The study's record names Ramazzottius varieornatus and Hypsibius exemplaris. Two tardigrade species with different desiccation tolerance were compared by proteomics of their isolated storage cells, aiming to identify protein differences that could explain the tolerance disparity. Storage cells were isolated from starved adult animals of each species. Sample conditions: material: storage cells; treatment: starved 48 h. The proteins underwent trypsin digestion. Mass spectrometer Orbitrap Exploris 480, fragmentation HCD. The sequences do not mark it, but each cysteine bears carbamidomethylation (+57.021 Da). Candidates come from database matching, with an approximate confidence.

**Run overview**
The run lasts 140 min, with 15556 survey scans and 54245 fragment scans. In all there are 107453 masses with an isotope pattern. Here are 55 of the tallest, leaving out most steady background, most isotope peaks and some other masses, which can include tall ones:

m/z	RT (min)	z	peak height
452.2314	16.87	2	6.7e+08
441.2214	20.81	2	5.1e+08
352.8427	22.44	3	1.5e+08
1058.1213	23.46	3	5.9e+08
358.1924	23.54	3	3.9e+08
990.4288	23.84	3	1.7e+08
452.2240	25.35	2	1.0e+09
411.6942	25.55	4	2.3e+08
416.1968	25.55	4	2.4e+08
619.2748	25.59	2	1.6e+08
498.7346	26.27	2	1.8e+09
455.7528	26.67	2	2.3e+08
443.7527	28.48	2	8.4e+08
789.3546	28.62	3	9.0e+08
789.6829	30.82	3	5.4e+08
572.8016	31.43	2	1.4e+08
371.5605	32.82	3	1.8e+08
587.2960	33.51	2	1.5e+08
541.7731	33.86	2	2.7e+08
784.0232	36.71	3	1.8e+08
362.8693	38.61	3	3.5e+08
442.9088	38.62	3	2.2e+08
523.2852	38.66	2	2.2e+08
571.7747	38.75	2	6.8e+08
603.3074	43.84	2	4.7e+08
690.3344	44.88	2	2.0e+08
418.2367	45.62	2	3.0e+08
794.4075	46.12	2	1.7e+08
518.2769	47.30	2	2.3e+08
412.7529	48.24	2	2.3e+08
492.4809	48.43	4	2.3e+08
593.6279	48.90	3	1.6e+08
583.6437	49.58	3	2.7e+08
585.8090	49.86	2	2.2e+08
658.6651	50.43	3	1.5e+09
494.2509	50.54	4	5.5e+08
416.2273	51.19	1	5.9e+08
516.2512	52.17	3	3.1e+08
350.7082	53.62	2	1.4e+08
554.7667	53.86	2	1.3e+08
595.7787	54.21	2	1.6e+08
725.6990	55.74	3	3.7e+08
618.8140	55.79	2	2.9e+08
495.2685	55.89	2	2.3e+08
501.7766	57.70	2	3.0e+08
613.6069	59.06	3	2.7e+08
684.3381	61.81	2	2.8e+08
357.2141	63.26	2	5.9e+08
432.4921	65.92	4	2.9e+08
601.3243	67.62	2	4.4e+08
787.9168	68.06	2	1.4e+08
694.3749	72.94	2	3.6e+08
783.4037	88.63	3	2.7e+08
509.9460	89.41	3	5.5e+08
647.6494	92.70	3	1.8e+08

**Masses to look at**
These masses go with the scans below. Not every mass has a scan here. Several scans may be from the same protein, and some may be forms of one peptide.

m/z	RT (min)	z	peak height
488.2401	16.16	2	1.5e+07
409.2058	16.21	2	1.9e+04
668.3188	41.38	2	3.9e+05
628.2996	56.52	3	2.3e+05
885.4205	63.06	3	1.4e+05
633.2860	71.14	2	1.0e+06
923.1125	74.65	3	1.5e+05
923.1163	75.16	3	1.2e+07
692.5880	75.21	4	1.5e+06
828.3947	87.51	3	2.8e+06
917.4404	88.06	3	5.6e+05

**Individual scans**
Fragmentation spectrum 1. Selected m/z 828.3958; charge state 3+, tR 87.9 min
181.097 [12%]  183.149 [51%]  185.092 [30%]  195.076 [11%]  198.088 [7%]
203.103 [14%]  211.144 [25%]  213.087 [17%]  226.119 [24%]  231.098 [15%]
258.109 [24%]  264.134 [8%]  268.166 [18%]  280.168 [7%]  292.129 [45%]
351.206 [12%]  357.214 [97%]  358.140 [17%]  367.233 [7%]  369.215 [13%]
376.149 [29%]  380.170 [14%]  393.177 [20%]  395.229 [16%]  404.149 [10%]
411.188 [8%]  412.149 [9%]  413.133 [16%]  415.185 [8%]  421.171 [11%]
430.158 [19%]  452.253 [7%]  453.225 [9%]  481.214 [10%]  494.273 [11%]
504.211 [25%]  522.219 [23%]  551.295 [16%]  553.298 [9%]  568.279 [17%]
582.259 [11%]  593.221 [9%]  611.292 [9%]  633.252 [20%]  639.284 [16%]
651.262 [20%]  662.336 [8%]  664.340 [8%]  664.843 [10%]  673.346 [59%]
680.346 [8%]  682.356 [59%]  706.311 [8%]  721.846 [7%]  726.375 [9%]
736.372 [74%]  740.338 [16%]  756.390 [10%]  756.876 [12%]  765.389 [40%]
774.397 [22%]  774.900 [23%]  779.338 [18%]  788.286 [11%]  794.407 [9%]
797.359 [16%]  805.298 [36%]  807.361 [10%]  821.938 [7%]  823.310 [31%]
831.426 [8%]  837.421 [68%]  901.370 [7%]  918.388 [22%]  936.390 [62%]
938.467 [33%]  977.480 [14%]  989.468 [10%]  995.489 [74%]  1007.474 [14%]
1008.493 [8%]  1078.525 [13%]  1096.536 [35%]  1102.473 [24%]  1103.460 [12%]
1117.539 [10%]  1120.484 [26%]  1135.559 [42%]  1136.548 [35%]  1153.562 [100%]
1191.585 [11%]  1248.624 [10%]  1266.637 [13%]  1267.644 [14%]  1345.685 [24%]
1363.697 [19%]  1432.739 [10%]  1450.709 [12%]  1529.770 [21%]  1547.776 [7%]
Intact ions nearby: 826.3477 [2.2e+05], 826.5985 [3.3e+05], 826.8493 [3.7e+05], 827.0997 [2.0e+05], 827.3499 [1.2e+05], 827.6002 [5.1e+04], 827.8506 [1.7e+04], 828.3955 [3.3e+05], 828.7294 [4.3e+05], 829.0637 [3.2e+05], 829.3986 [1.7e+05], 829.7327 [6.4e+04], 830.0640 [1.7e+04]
Sequence: ETYQEGDLPSPLGTGTTGQGHPQL, 0.99
From: Uncharacterized protein (RvY_09297-1, A0A1D1VDG0)
Peak assignments: 357.21 (y3), 494.27 (y4), 551.30 (y5), 736.37 (y7), 837.42 (y8), 938.47 (y9), 995.49 (y10), 1096.54 (y11), 1153.56 (y12), 1266.64 (y13), 1363.70 (y14), 682.36 (y14 2+), 1450.71 (y15), 1547.78 (y16), 774.40 (y16 2+), 231.10 (b2), 522.22 (b4), 651.26 (b5), 823.31 (b7), 936.39 (b8), 1120.48 (b10), 662.34 (y6-NH3), 977.48 (y10-H2O), 1078.53 (y11-H2O), 1135.56 (y12-H2O), 1136.55 (y12-NH3), 568.28 (y12-H2O 2+), 1248.62 (y13-H2O), 1345.69 (y14-H2O), 673.35 (y14-H2O 2+), 1432.74 (y15-H2O), 1529.77 (y16-H2O), 765.39 (y16-H2O 2+), 821.94 (y17-H2O 2+), 213.09 (b2-H2O), 376.15 (b3-H2O), 504.21 (b4-H2O), 633.25 (b5-H2O), 805.30 (b7-H2O), 918.39 (b8-H2O), 1102.47 (b10-H2O), 1103.46 (b10-NH3), 203.10 (a2), 183.15 (internal-LP-CO), 185.09 (internal-PS), 211.14 (internal-LP), 226.12 (internal-PQ), 258.11 (internal-QE), 264.13 (internal-YQ-CO), 268.17 (internal-PLG), 292.13 (internal-YQ), 369.22 (internal-PLGT), 380.17 (internal-GQGH), 393.18 (internal-TYQ), 395.23 (internal-LPSP), 415.19 (internal-EGDL), 421.17 (internal-YQE), 430.16 (internal-QEGD), 452.25 (internal-PSPLG), 553.30 (internal-PSPLGT), 774.90 (y16 2+ iso1), 1267.64 (y13 iso1)

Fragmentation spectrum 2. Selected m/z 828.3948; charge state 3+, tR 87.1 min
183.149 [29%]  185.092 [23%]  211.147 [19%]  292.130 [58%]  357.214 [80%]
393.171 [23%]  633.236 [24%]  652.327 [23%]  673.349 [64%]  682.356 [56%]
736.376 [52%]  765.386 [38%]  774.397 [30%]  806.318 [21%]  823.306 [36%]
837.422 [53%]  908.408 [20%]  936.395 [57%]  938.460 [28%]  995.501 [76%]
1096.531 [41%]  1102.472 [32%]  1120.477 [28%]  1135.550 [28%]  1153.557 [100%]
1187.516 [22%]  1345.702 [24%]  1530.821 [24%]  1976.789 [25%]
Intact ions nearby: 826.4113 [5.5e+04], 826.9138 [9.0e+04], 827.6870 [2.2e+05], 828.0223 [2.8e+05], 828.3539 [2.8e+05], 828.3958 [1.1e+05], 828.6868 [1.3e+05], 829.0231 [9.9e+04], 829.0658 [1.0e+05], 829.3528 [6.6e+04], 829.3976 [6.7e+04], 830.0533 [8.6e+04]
The same precursor as scan 1. Recurring here: that scan's y7, y8, y9, y10, y11, y12, y14 2+ and y16 2+.
Sequence: ETYQEGDLPSPLGTGTTGQGHPQL, 0.90
From: Uncharacterized protein (RvY_09297-1, A0A1D1VDG0)
Peak assignments: 357.21 (y3), 736.38 (y7), 837.42 (y8), 938.46 (y9), 995.50 (y10), 1096.53 (y11), 1153.56 (y12), 682.36 (y14 2+), 774.40 (y16 2+), 823.31 (b7), 936.40 (b8), 1120.48 (b10), 1135.55 (y12-H2O), 1345.70 (y14-H2O), 673.35 (y14-H2O 2+), 765.39 (y16-H2O 2+), 1102.47 (b10-H2O), 185.09 (internal-PS), 292.13 (internal-YQ)

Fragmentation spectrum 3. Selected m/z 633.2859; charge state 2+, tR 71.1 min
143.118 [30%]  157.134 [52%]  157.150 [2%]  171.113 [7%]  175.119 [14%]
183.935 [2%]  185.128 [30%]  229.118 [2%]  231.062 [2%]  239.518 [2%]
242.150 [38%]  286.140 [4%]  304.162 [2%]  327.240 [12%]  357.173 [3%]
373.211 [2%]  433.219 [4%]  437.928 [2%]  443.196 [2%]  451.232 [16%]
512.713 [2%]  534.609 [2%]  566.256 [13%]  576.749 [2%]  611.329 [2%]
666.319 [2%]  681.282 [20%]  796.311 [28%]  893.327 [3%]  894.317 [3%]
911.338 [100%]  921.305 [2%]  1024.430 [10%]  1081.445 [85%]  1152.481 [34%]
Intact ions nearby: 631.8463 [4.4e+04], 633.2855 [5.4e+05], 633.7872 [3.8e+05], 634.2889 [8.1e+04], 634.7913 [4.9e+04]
Sequence: LAGIDDDDFER, 0.99
From: Clathrin light chain (RvY_18109-1, A0A1D1W831)
Peak assignments: 175.12 (y1), 304.16 (y2), 451.23 (y3), 566.26 (y4), 681.28 (y5), 796.31 (y6), 911.34 (y7), 1024.43 (y8), 512.71 (y8 2+), 1081.45 (y9), 1152.48 (y10), 576.75 (y10 2+), 185.13 (b2), 242.15 (b3), 433.22 (y3-H2O), 893.33 (y7-H2O), 894.32 (y7-NH3), 157.13 (a2), 143.12 (internal-GI-CO), 171.11 (internal-GI), 229.12 (internal-ID), 231.06 (internal-DD), 286.14 (internal-GID)

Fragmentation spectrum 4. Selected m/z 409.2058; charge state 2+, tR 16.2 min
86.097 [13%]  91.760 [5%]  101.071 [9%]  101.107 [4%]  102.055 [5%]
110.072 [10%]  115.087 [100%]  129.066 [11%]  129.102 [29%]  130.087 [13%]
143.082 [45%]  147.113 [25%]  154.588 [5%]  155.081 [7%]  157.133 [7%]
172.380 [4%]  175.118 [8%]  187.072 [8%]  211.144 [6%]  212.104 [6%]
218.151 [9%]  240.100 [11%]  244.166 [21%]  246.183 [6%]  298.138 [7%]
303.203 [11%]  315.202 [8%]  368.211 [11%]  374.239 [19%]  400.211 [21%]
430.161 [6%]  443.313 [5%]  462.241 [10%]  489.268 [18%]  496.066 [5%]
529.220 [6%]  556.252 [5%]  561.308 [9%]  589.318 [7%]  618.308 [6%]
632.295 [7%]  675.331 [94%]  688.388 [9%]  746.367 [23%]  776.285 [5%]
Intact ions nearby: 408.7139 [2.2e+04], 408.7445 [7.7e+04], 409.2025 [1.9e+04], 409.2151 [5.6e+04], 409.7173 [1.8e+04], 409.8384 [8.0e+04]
Sequence: AAGEDAGVK, 0.99
From: Uncharacterized protein (RvY_09297-1, A0A1D1VDG0)
Peak assignments: 147.11 (y1), 246.18 (y2), 303.20 (y3), 374.24 (y4), 489.27 (y5), 618.31 (y6), 675.33 (y7), 746.37 (y8), 143.08 (b2), 129.10 (y1-H2O), 130.09 (y1-NH3), 115.09 (a2), 101.07 (internal-AG-CO), 129.07 (internal-AG), 187.07 (internal-GE), 101.11 (immonium K), 102.06 (immonium E)

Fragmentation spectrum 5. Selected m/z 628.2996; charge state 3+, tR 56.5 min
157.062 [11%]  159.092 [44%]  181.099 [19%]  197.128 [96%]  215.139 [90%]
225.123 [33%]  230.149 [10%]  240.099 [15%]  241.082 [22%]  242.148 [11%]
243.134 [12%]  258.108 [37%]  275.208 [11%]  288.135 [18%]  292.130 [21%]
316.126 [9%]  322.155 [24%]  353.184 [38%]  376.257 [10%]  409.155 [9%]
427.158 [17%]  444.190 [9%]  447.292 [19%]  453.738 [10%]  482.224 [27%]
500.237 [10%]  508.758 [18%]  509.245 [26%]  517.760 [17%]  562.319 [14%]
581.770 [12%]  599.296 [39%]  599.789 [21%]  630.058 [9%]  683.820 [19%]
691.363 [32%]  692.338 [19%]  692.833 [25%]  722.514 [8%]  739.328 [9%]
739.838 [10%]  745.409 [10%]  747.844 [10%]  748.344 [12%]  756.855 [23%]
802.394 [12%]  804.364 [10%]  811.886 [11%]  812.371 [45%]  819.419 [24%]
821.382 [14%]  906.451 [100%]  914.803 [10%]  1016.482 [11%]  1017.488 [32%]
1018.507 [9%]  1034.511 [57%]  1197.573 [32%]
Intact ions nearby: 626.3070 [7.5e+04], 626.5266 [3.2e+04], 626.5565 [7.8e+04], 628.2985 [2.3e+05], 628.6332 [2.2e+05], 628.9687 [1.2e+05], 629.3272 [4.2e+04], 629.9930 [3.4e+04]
Sequence: ELQEWYQSQEDATKK, 0.99
From: Clathrin light chain (RvY_18109-1, A0A1D1W831)
Peak assignments: 275.21 (y2), 376.26 (y3), 447.29 (y4), 562.32 (y5), 691.36 (y6), 819.42 (y7), 906.45 (y8), 1034.51 (y9), 517.76 (y9 2+), 1197.57 (y10), 599.30 (y10 2+), 692.34 (y11 2+), 756.86 (y12 2+), 243.13 (b2), 500.24 (b4), 802.39 (y7-NH3), 1017.49 (y9-NH3), 508.76 (y9-H2O 2+), 509.25 (y9-NH3 2+), 683.82 (y11-NH3 2+), 747.84 (y12-H2O 2+), 748.34 (y12-NH3 2+), 811.89 (y13-H2O 2+), 812.37 (y13-NH3 2+), 225.12 (b2-H2O), 353.18 (b3-H2O), 482.22 (b4-H2O), 215.14 (a2), 230.15 (internal-TK), 240.10 (internal-QE-H2O), 242.15 (internal-LQ), 258.11 (internal-QE), 292.13 (internal-YQ), 444.19 (internal-QEW), 159.09 (immonium W)

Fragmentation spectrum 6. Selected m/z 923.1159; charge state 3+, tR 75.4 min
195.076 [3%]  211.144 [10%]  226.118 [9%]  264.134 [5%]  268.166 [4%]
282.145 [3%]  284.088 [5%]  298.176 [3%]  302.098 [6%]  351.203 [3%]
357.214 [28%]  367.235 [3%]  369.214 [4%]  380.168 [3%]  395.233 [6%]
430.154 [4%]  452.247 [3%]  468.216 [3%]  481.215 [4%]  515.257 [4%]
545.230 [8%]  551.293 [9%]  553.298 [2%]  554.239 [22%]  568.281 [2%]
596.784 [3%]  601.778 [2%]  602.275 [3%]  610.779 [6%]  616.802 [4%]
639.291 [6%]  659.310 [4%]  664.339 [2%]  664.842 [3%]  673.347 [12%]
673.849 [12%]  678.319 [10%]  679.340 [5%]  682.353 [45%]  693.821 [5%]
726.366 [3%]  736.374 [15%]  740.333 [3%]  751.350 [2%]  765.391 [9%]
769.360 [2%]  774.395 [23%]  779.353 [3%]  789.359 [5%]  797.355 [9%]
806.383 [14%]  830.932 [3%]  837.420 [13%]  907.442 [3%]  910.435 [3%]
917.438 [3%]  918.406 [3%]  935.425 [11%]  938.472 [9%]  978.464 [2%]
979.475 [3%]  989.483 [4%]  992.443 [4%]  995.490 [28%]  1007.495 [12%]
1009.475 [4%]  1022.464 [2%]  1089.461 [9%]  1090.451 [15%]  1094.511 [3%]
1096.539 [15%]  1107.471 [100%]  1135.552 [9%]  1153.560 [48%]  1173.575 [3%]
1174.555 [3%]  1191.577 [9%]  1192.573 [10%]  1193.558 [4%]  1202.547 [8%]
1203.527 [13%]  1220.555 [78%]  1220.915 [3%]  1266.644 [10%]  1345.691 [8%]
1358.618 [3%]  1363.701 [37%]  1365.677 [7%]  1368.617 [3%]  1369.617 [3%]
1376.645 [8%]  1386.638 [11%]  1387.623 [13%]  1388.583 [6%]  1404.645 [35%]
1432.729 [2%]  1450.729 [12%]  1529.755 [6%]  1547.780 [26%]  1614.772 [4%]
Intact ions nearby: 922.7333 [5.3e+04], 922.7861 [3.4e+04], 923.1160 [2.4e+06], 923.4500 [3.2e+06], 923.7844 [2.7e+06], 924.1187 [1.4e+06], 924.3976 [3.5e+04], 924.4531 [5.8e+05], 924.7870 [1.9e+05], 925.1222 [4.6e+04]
Against scan 1, this peptide measures about 284.16 Da heavier. Recurring here: that scan's y11, y12, y13, y14, y14 2+, y15, y16 and y16 2+. Shifted by that mass: that scan's b2 to 515.26 (b4 here), b4 to 806.38 (b6 here), b5 to 935.43 (b7 here), b7 to 1107.47 (b9 here), b8 to 1220.56 (b10 here).
Sequence: QRETYQEGDLPSPLGTGTTGQGHPQL, 0.99
From: Uncharacterized protein (RvY_09297-1, A0A1D1VDG0)
Peak assignments: 357.21 (y3), 551.29 (y5), 736.37 (y7), 837.42 (y8), 938.47 (y9), 995.49 (y10), 1096.54 (y11), 1153.56 (y12), 1266.64 (y13), 1363.70 (y14), 682.35 (y14 2+), 1450.73 (y15), 1547.78 (y16), 774.40 (y16 2+), 830.93 (y17 2+), 515.26 (b4), 678.32 (b5), 806.38 (b6), 935.43 (b7), 468.22 (b7 2+), 992.44 (b8), 1107.47 (b9), 554.24 (b9 2+), 1220.56 (b10), 610.78 (b10 2+), 659.31 (b11 2+), 1404.65 (b12), 751.35 (b13 2+), 1614.77 (b14), 978.46 (y10-NH3), 1135.55 (y12-H2O), 568.28 (y12-H2O 2+), 1345.69 (y14-H2O), 673.35 (y14-H2O 2+), 1432.73 (y15-H2O), 765.39 (y16-H2O 2+), 789.36 (b6-NH3), 1089.46 (b9-H2O), 1090.45 (b9-NH3), 545.23 (b9-H2O 2+), 1202.55 (b10-H2O), 1203.53 (b10-NH3), 601.78 (b10-H2O 2+), 1386.64 (b12-H2O), 1387.62 (b12-NH3), 693.82 (b12-H2O 2+), 1376.65 (a12), 917.44 (parent-NH3 3+), 211.14 (internal-LP), 226.12 (internal-PQ), 264.13 (internal-PSP-H2O), 268.17 (internal-PLG), 282.15 (internal-PSP), 284.09 (internal-EGD-H2O), 298.18 (internal-LPS), 302.10 (internal-EGD), 369.21 (internal-PLGT), 380.17 (internal-GQGH), 430.15 (internal-QEGD), 553.30 (internal-PSPLGT), 602.28 (b10-H2O 2+ iso1), 673.85 (y14-H2O 2+ iso1)

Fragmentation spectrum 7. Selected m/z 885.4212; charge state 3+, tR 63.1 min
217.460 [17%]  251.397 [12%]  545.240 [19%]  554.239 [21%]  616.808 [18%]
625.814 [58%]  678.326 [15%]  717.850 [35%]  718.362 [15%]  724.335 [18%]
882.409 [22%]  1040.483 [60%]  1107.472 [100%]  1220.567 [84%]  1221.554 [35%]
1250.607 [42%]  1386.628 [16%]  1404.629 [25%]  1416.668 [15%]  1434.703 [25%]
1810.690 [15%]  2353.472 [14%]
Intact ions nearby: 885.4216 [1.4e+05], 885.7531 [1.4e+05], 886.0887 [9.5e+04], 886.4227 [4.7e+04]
Relative to scan 6, this peptide measures about 113.08 Da lighter. Shared peaks include scan 6's b5, b9, b9 2+, b10 and b12. Moved by the same mass, divided by the ion's charge: that scan's y8 to 724.34 (y7 here), y10 to 882.41 (y9 here), y12 to 1040.48 (y11 here), y14 to 1250.61 (y13 here), y14 2+ to 625.81 (y13 2+ here).
Sequence: QRETYQEGDLPSPLGTGTTGQGHPQ, 0.90
From: Uncharacterized protein (RvY_09297-1, A0A1D1VDG0)
Peak assignments: 724.34 (y7), 882.41 (y9), 1040.48 (y11), 1250.61 (y13), 625.81 (y13 2+), 1434.70 (y15), 717.85 (y15 2+), 678.33 (b5), 1107.47 (b9), 554.24 (b9 2+), 1220.57 (b10), 1404.63 (b12), 616.81 (y13-H2O 2+), 1416.67 (y15-H2O), 545.24 (b9-H2O 2+), 1386.63 (b12-H2O)

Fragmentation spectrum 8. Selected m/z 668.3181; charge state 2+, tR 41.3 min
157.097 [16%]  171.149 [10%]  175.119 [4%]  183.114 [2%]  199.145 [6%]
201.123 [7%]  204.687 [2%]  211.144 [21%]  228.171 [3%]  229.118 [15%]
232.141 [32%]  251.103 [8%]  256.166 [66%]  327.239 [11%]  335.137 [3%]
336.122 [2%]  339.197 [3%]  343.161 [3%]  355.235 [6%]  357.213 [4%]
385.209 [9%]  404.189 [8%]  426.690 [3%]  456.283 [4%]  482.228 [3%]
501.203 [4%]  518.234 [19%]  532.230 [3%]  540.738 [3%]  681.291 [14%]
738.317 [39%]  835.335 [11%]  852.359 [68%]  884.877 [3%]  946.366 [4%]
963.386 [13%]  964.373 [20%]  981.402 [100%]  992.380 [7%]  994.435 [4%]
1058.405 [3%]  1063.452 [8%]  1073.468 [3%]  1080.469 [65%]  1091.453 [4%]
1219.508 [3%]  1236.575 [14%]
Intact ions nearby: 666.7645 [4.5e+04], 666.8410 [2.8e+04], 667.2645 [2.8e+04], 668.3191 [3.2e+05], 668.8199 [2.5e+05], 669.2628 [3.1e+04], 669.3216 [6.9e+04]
Sequence: VGVVENGYNGDGR, 0.99
From: Clathrin light chain (RvY_18109-1, A0A1D1W831)
Peak assignments: 175.12 (y1), 232.14 (y2), 404.19 (y4), 518.23 (y5), 681.29 (y6), 738.32 (y7), 852.36 (y8), 981.40 (y9), 1080.47 (y10), 540.74 (y10 2+), 1236.58 (y12), 157.10 (b2), 256.17 (b3), 355.24 (b4), 501.20 (y5-NH3), 835.34 (y8-NH3), 963.39 (y9-H2O), 964.37 (y9-NH3), 1063.45 (y10-NH3), 532.23 (y10-NH3 2+), 228.17 (a3), 327.24 (a4), 171.15 (internal-VV-CO), 199.15 (internal-VV), 201.12 (internal-VE-CO), 229.12 (internal-VE), 335.14 (internal-NGY), 343.16 (internal-VEN), 385.21 (internal-GVVE)

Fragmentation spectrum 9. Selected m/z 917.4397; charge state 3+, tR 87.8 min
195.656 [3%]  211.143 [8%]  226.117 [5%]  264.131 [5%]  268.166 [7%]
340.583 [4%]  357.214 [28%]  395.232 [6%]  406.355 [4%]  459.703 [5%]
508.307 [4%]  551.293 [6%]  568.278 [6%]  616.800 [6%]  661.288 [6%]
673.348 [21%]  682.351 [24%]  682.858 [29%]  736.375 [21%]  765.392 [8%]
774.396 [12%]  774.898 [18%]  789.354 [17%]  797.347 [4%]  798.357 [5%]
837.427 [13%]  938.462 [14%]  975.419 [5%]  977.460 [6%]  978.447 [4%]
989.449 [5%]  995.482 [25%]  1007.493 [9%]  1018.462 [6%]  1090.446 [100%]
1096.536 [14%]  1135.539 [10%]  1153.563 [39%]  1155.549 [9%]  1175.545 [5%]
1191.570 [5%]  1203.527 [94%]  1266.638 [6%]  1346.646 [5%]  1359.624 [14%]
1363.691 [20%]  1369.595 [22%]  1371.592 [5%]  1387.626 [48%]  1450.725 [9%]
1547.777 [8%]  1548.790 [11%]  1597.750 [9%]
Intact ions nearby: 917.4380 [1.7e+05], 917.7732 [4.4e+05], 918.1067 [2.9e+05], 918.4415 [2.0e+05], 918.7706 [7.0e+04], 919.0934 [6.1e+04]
Compared with scan 6, this peptide measures about 17.03 Da lighter. Recurring here: scan 6's y11, y12, y13, y14, y14 2+, y15, y16 and y16 2+. Moved by the same mass, divided by the ion's charge: that scan's b5 to 661.29, b6 to 789.35, b7 2+ to 459.70, b8 to 975.42, b9 to 1090.45.
Sequence: (pyro)-QRETYQEGDLPSPLGTGTTGQGHPQL, 0.99
From: Uncharacterized protein (RvY_09297-1, A0A1D1VDG0)
Peak assignments: 357.21 (y3), 551.29 (y5), 736.38 (y7), 837.43 (y8), 938.46 (y9), 995.48 (y10), 1096.54 (y11), 1153.56 (y12), 1266.64 (y13), 1363.69 (y14), 682.35 (y14 2+), 1450.73 (y15), 1547.78 (y16), 774.40 (y16 2+), 661.29 (b5), 789.35 (b6), 459.70 (b7 2+), 975.42 (b8), 1090.45 (b9), 1203.53 (b10), 1387.63 (b12), 1597.75 (b14), 978.45 (y10-NH3), 1135.54 (y12-H2O), 568.28 (y12-H2O 2+), 1346.65 (y14-NH3), 673.35 (y14-H2O 2+), 765.39 (y16-H2O 2+), 1369.60 (b12-H2O), 1359.62 (a12), 211.14 (internal-LP), 226.12 (internal-PQ), 268.17 (internal-PLG), 395.23 (internal-LPSP), 682.86 (y14 2+ iso1), 774.90 (y16 2+ iso1), 1548.79 (y16 iso1)

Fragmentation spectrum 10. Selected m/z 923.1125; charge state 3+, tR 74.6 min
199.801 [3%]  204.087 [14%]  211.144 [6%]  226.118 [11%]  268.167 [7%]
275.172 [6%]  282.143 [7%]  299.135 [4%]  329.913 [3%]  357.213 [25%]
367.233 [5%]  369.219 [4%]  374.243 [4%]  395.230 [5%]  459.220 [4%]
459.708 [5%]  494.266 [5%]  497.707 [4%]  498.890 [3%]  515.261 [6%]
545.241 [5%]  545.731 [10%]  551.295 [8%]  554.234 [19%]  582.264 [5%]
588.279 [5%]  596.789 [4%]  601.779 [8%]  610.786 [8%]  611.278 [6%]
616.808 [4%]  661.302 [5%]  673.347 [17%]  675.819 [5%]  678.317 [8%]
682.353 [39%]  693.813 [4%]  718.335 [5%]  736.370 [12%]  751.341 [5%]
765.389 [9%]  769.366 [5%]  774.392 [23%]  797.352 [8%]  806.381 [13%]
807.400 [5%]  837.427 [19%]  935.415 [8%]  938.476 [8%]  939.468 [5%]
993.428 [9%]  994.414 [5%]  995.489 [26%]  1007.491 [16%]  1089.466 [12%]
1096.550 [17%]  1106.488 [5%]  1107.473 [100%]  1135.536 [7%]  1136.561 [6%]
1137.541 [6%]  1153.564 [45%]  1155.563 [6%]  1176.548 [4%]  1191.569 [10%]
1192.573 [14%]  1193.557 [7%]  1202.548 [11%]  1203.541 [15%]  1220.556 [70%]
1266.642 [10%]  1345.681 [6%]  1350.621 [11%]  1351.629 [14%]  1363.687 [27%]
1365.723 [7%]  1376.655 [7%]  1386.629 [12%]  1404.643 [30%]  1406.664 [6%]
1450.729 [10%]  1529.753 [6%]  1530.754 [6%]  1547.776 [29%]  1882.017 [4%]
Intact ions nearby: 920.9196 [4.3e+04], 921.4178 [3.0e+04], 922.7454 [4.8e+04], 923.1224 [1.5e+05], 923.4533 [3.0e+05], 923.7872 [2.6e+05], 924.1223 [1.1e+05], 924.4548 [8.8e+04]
The same precursor as scan 6. Recurring here: scan 6's y11, y12, y13, y14, y14 2+, y15, y16 and y16 2+.
Sequence: QRETYQEGDLPSPLGTGTTGQGHPQL, 0.99
From: Uncharacterized protein (RvY_09297-1, A0A1D1VDG0)
Peak assignments: 357.21 (y3), 494.27 (y4), 551.30 (y5), 736.37 (y7), 837.43 (y8), 938.48 (y9), 995.49 (y10), 1096.55 (y11), 1153.56 (y12), 1266.64 (y13), 1363.69 (y14), 682.35 (y14 2+), 1450.73 (y15), 1547.78 (y16), 774.39 (y16 2+), 515.26 (b4), 678.32 (b5), 806.38 (b6), 935.42 (b7), 1107.47 (b9), 554.23 (b9 2+), 1220.56 (b10), 610.79 (b10 2+), 1404.64 (b12), 751.34 (b13 2+), 1137.54 (b22 2+), 1135.54 (y12-H2O), 1345.68 (y14-H2O), 673.35 (y14-H2O 2+), 1529.75 (y16-H2O), 1530.75 (y16-NH3), 765.39 (y16-H2O 2+), 661.30 (b5-NH3), 459.71 (b7-NH3 2+), 1089.47 (b9-H2O), 545.24 (b9-H2O 2+), 545.73 (b9-NH3 2+), 1202.55 (b10-H2O), 1203.54 (b10-NH3), 601.78 (b10-H2O 2+), 1386.63 (b12-H2O), 693.81 (b12-H2O 2+), 1007.49 (b19-H2O 2+), 211.14 (internal-LP), 226.12 (internal-PQ), 268.17 (internal-PLG), 282.14 (internal-PSP), 395.23 (internal-LPSP)

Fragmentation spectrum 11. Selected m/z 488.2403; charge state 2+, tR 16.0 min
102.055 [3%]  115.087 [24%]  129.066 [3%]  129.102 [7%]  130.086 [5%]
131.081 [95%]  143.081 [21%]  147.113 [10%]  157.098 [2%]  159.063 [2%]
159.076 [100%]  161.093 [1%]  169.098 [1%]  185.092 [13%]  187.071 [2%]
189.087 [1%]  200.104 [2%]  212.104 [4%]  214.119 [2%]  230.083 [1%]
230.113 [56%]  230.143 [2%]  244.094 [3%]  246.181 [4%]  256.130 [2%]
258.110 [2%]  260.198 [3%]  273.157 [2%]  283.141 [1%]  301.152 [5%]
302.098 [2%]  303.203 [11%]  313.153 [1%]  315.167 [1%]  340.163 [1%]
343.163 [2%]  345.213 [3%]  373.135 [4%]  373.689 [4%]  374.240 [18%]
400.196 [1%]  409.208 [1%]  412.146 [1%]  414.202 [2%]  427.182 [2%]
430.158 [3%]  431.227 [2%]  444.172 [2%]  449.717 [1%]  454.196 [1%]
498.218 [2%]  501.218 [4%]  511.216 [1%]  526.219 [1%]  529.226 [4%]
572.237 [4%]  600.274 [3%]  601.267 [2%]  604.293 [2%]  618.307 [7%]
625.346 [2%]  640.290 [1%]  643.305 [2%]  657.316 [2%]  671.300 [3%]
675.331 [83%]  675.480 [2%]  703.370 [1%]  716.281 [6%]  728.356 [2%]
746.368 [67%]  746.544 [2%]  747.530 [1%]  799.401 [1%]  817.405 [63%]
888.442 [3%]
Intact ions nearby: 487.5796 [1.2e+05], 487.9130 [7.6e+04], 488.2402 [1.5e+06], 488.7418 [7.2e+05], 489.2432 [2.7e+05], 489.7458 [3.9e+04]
Relative to scan 4, the neutral mass is about 158.07 Da heavier. The peaks in common include that scan's y1, y2, y3, y4, y6, y7 and y8. Shifted by that mass: that scan's b2 to 301.15 (b4 here).
Sequence: SAAAGEDAGVK, 0.99
From: Uncharacterized protein (RvY_09297-1, A0A1D1VDG0)
Peak assignments: 147.11 (y1), 246.18 (y2), 303.20 (y3), 374.24 (y4), 618.31 (y6), 675.33 (y7), 746.37 (y8), 373.69 (y8 2+), 817.41 (y9), 409.21 (y9 2+), 888.44 (y10), 159.08 (b2), 230.11 (b3), 301.15 (b4), 129.10 (y1-H2O), 130.09 (y1-NH3), 657.32 (y7-H2O), 728.36 (y8-H2O), 799.40 (y9-H2O), 212.10 (b3-H2O), 283.14 (b4-H2O), 340.16 (b5-H2O), 131.08 (a2), 273.16 (a4), 115.09 (internal-AA-CO), 129.07 (internal-AG), 143.08 (internal-AA), 157.10 (internal-GV), 187.07 (internal-GE), 200.10 (internal-AAG), 214.12 (internal-AAA), 244.09 (internal-DAG), 258.11 (internal-AGE), 302.10 (internal-GED), 343.16 (internal-DAGV), 373.14 (internal-AGED), 102.06 (immonium E)

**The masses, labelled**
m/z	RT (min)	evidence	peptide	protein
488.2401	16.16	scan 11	SAAAGEDAGVK	Uncharacterized protein (A0A1D1VDG0)
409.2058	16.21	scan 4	AAGEDAGVK	Uncharacterized protein (A0A1D1VDG0)
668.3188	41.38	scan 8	VGVVENGYNGDGR	Clathrin light chain (A0A1D1W831)
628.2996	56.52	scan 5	ELQEWYQSQEDATKK	Clathrin light chain (A0A1D1W831)
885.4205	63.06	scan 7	QRETYQEGDLPSPLGTGTTGQGHPQ	Uncharacterized protein (A0A1D1VDG0)
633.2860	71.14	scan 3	LAGIDDDDFER	Clathrin light chain (A0A1D1W831)
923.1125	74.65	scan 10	QRETYQEGDLPSPLGTGTTGQGHPQL	Uncharacterized protein (A0A1D1VDG0)
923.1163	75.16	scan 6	QRETYQEGDLPSPLGTGTTGQGHPQL	Uncharacterized protein (A0A1D1VDG0)
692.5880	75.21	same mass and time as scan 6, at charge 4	QRETYQEGDLPSPLGTGTTGQGHPQL	Uncharacterized protein (A0A1D1VDG0)
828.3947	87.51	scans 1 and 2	ETYQEGDLPSPLGTGTTGQGHPQL	Uncharacterized protein (A0A1D1VDG0)
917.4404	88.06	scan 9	(pyro)-QRETYQEGDLPSPLGTGTTGQGHPQL	Uncharacterized protein (A0A1D1VDG0)

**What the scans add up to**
- Scans 1, 2, 4, 6, 7, 9, 10 and 11: 5 peptides of Uncharacterized protein (RvY_09297-1, A0A1D1VDG0). These scans cover residues 10-20 and 156-181 of its 181 residues.
- Scans 3, 5 and 8: 3 peptides of Clathrin light chain (RvY_18109-1, A0A1D1W831). These scans cover residues 29-52 and 139-153 of its 214 residues.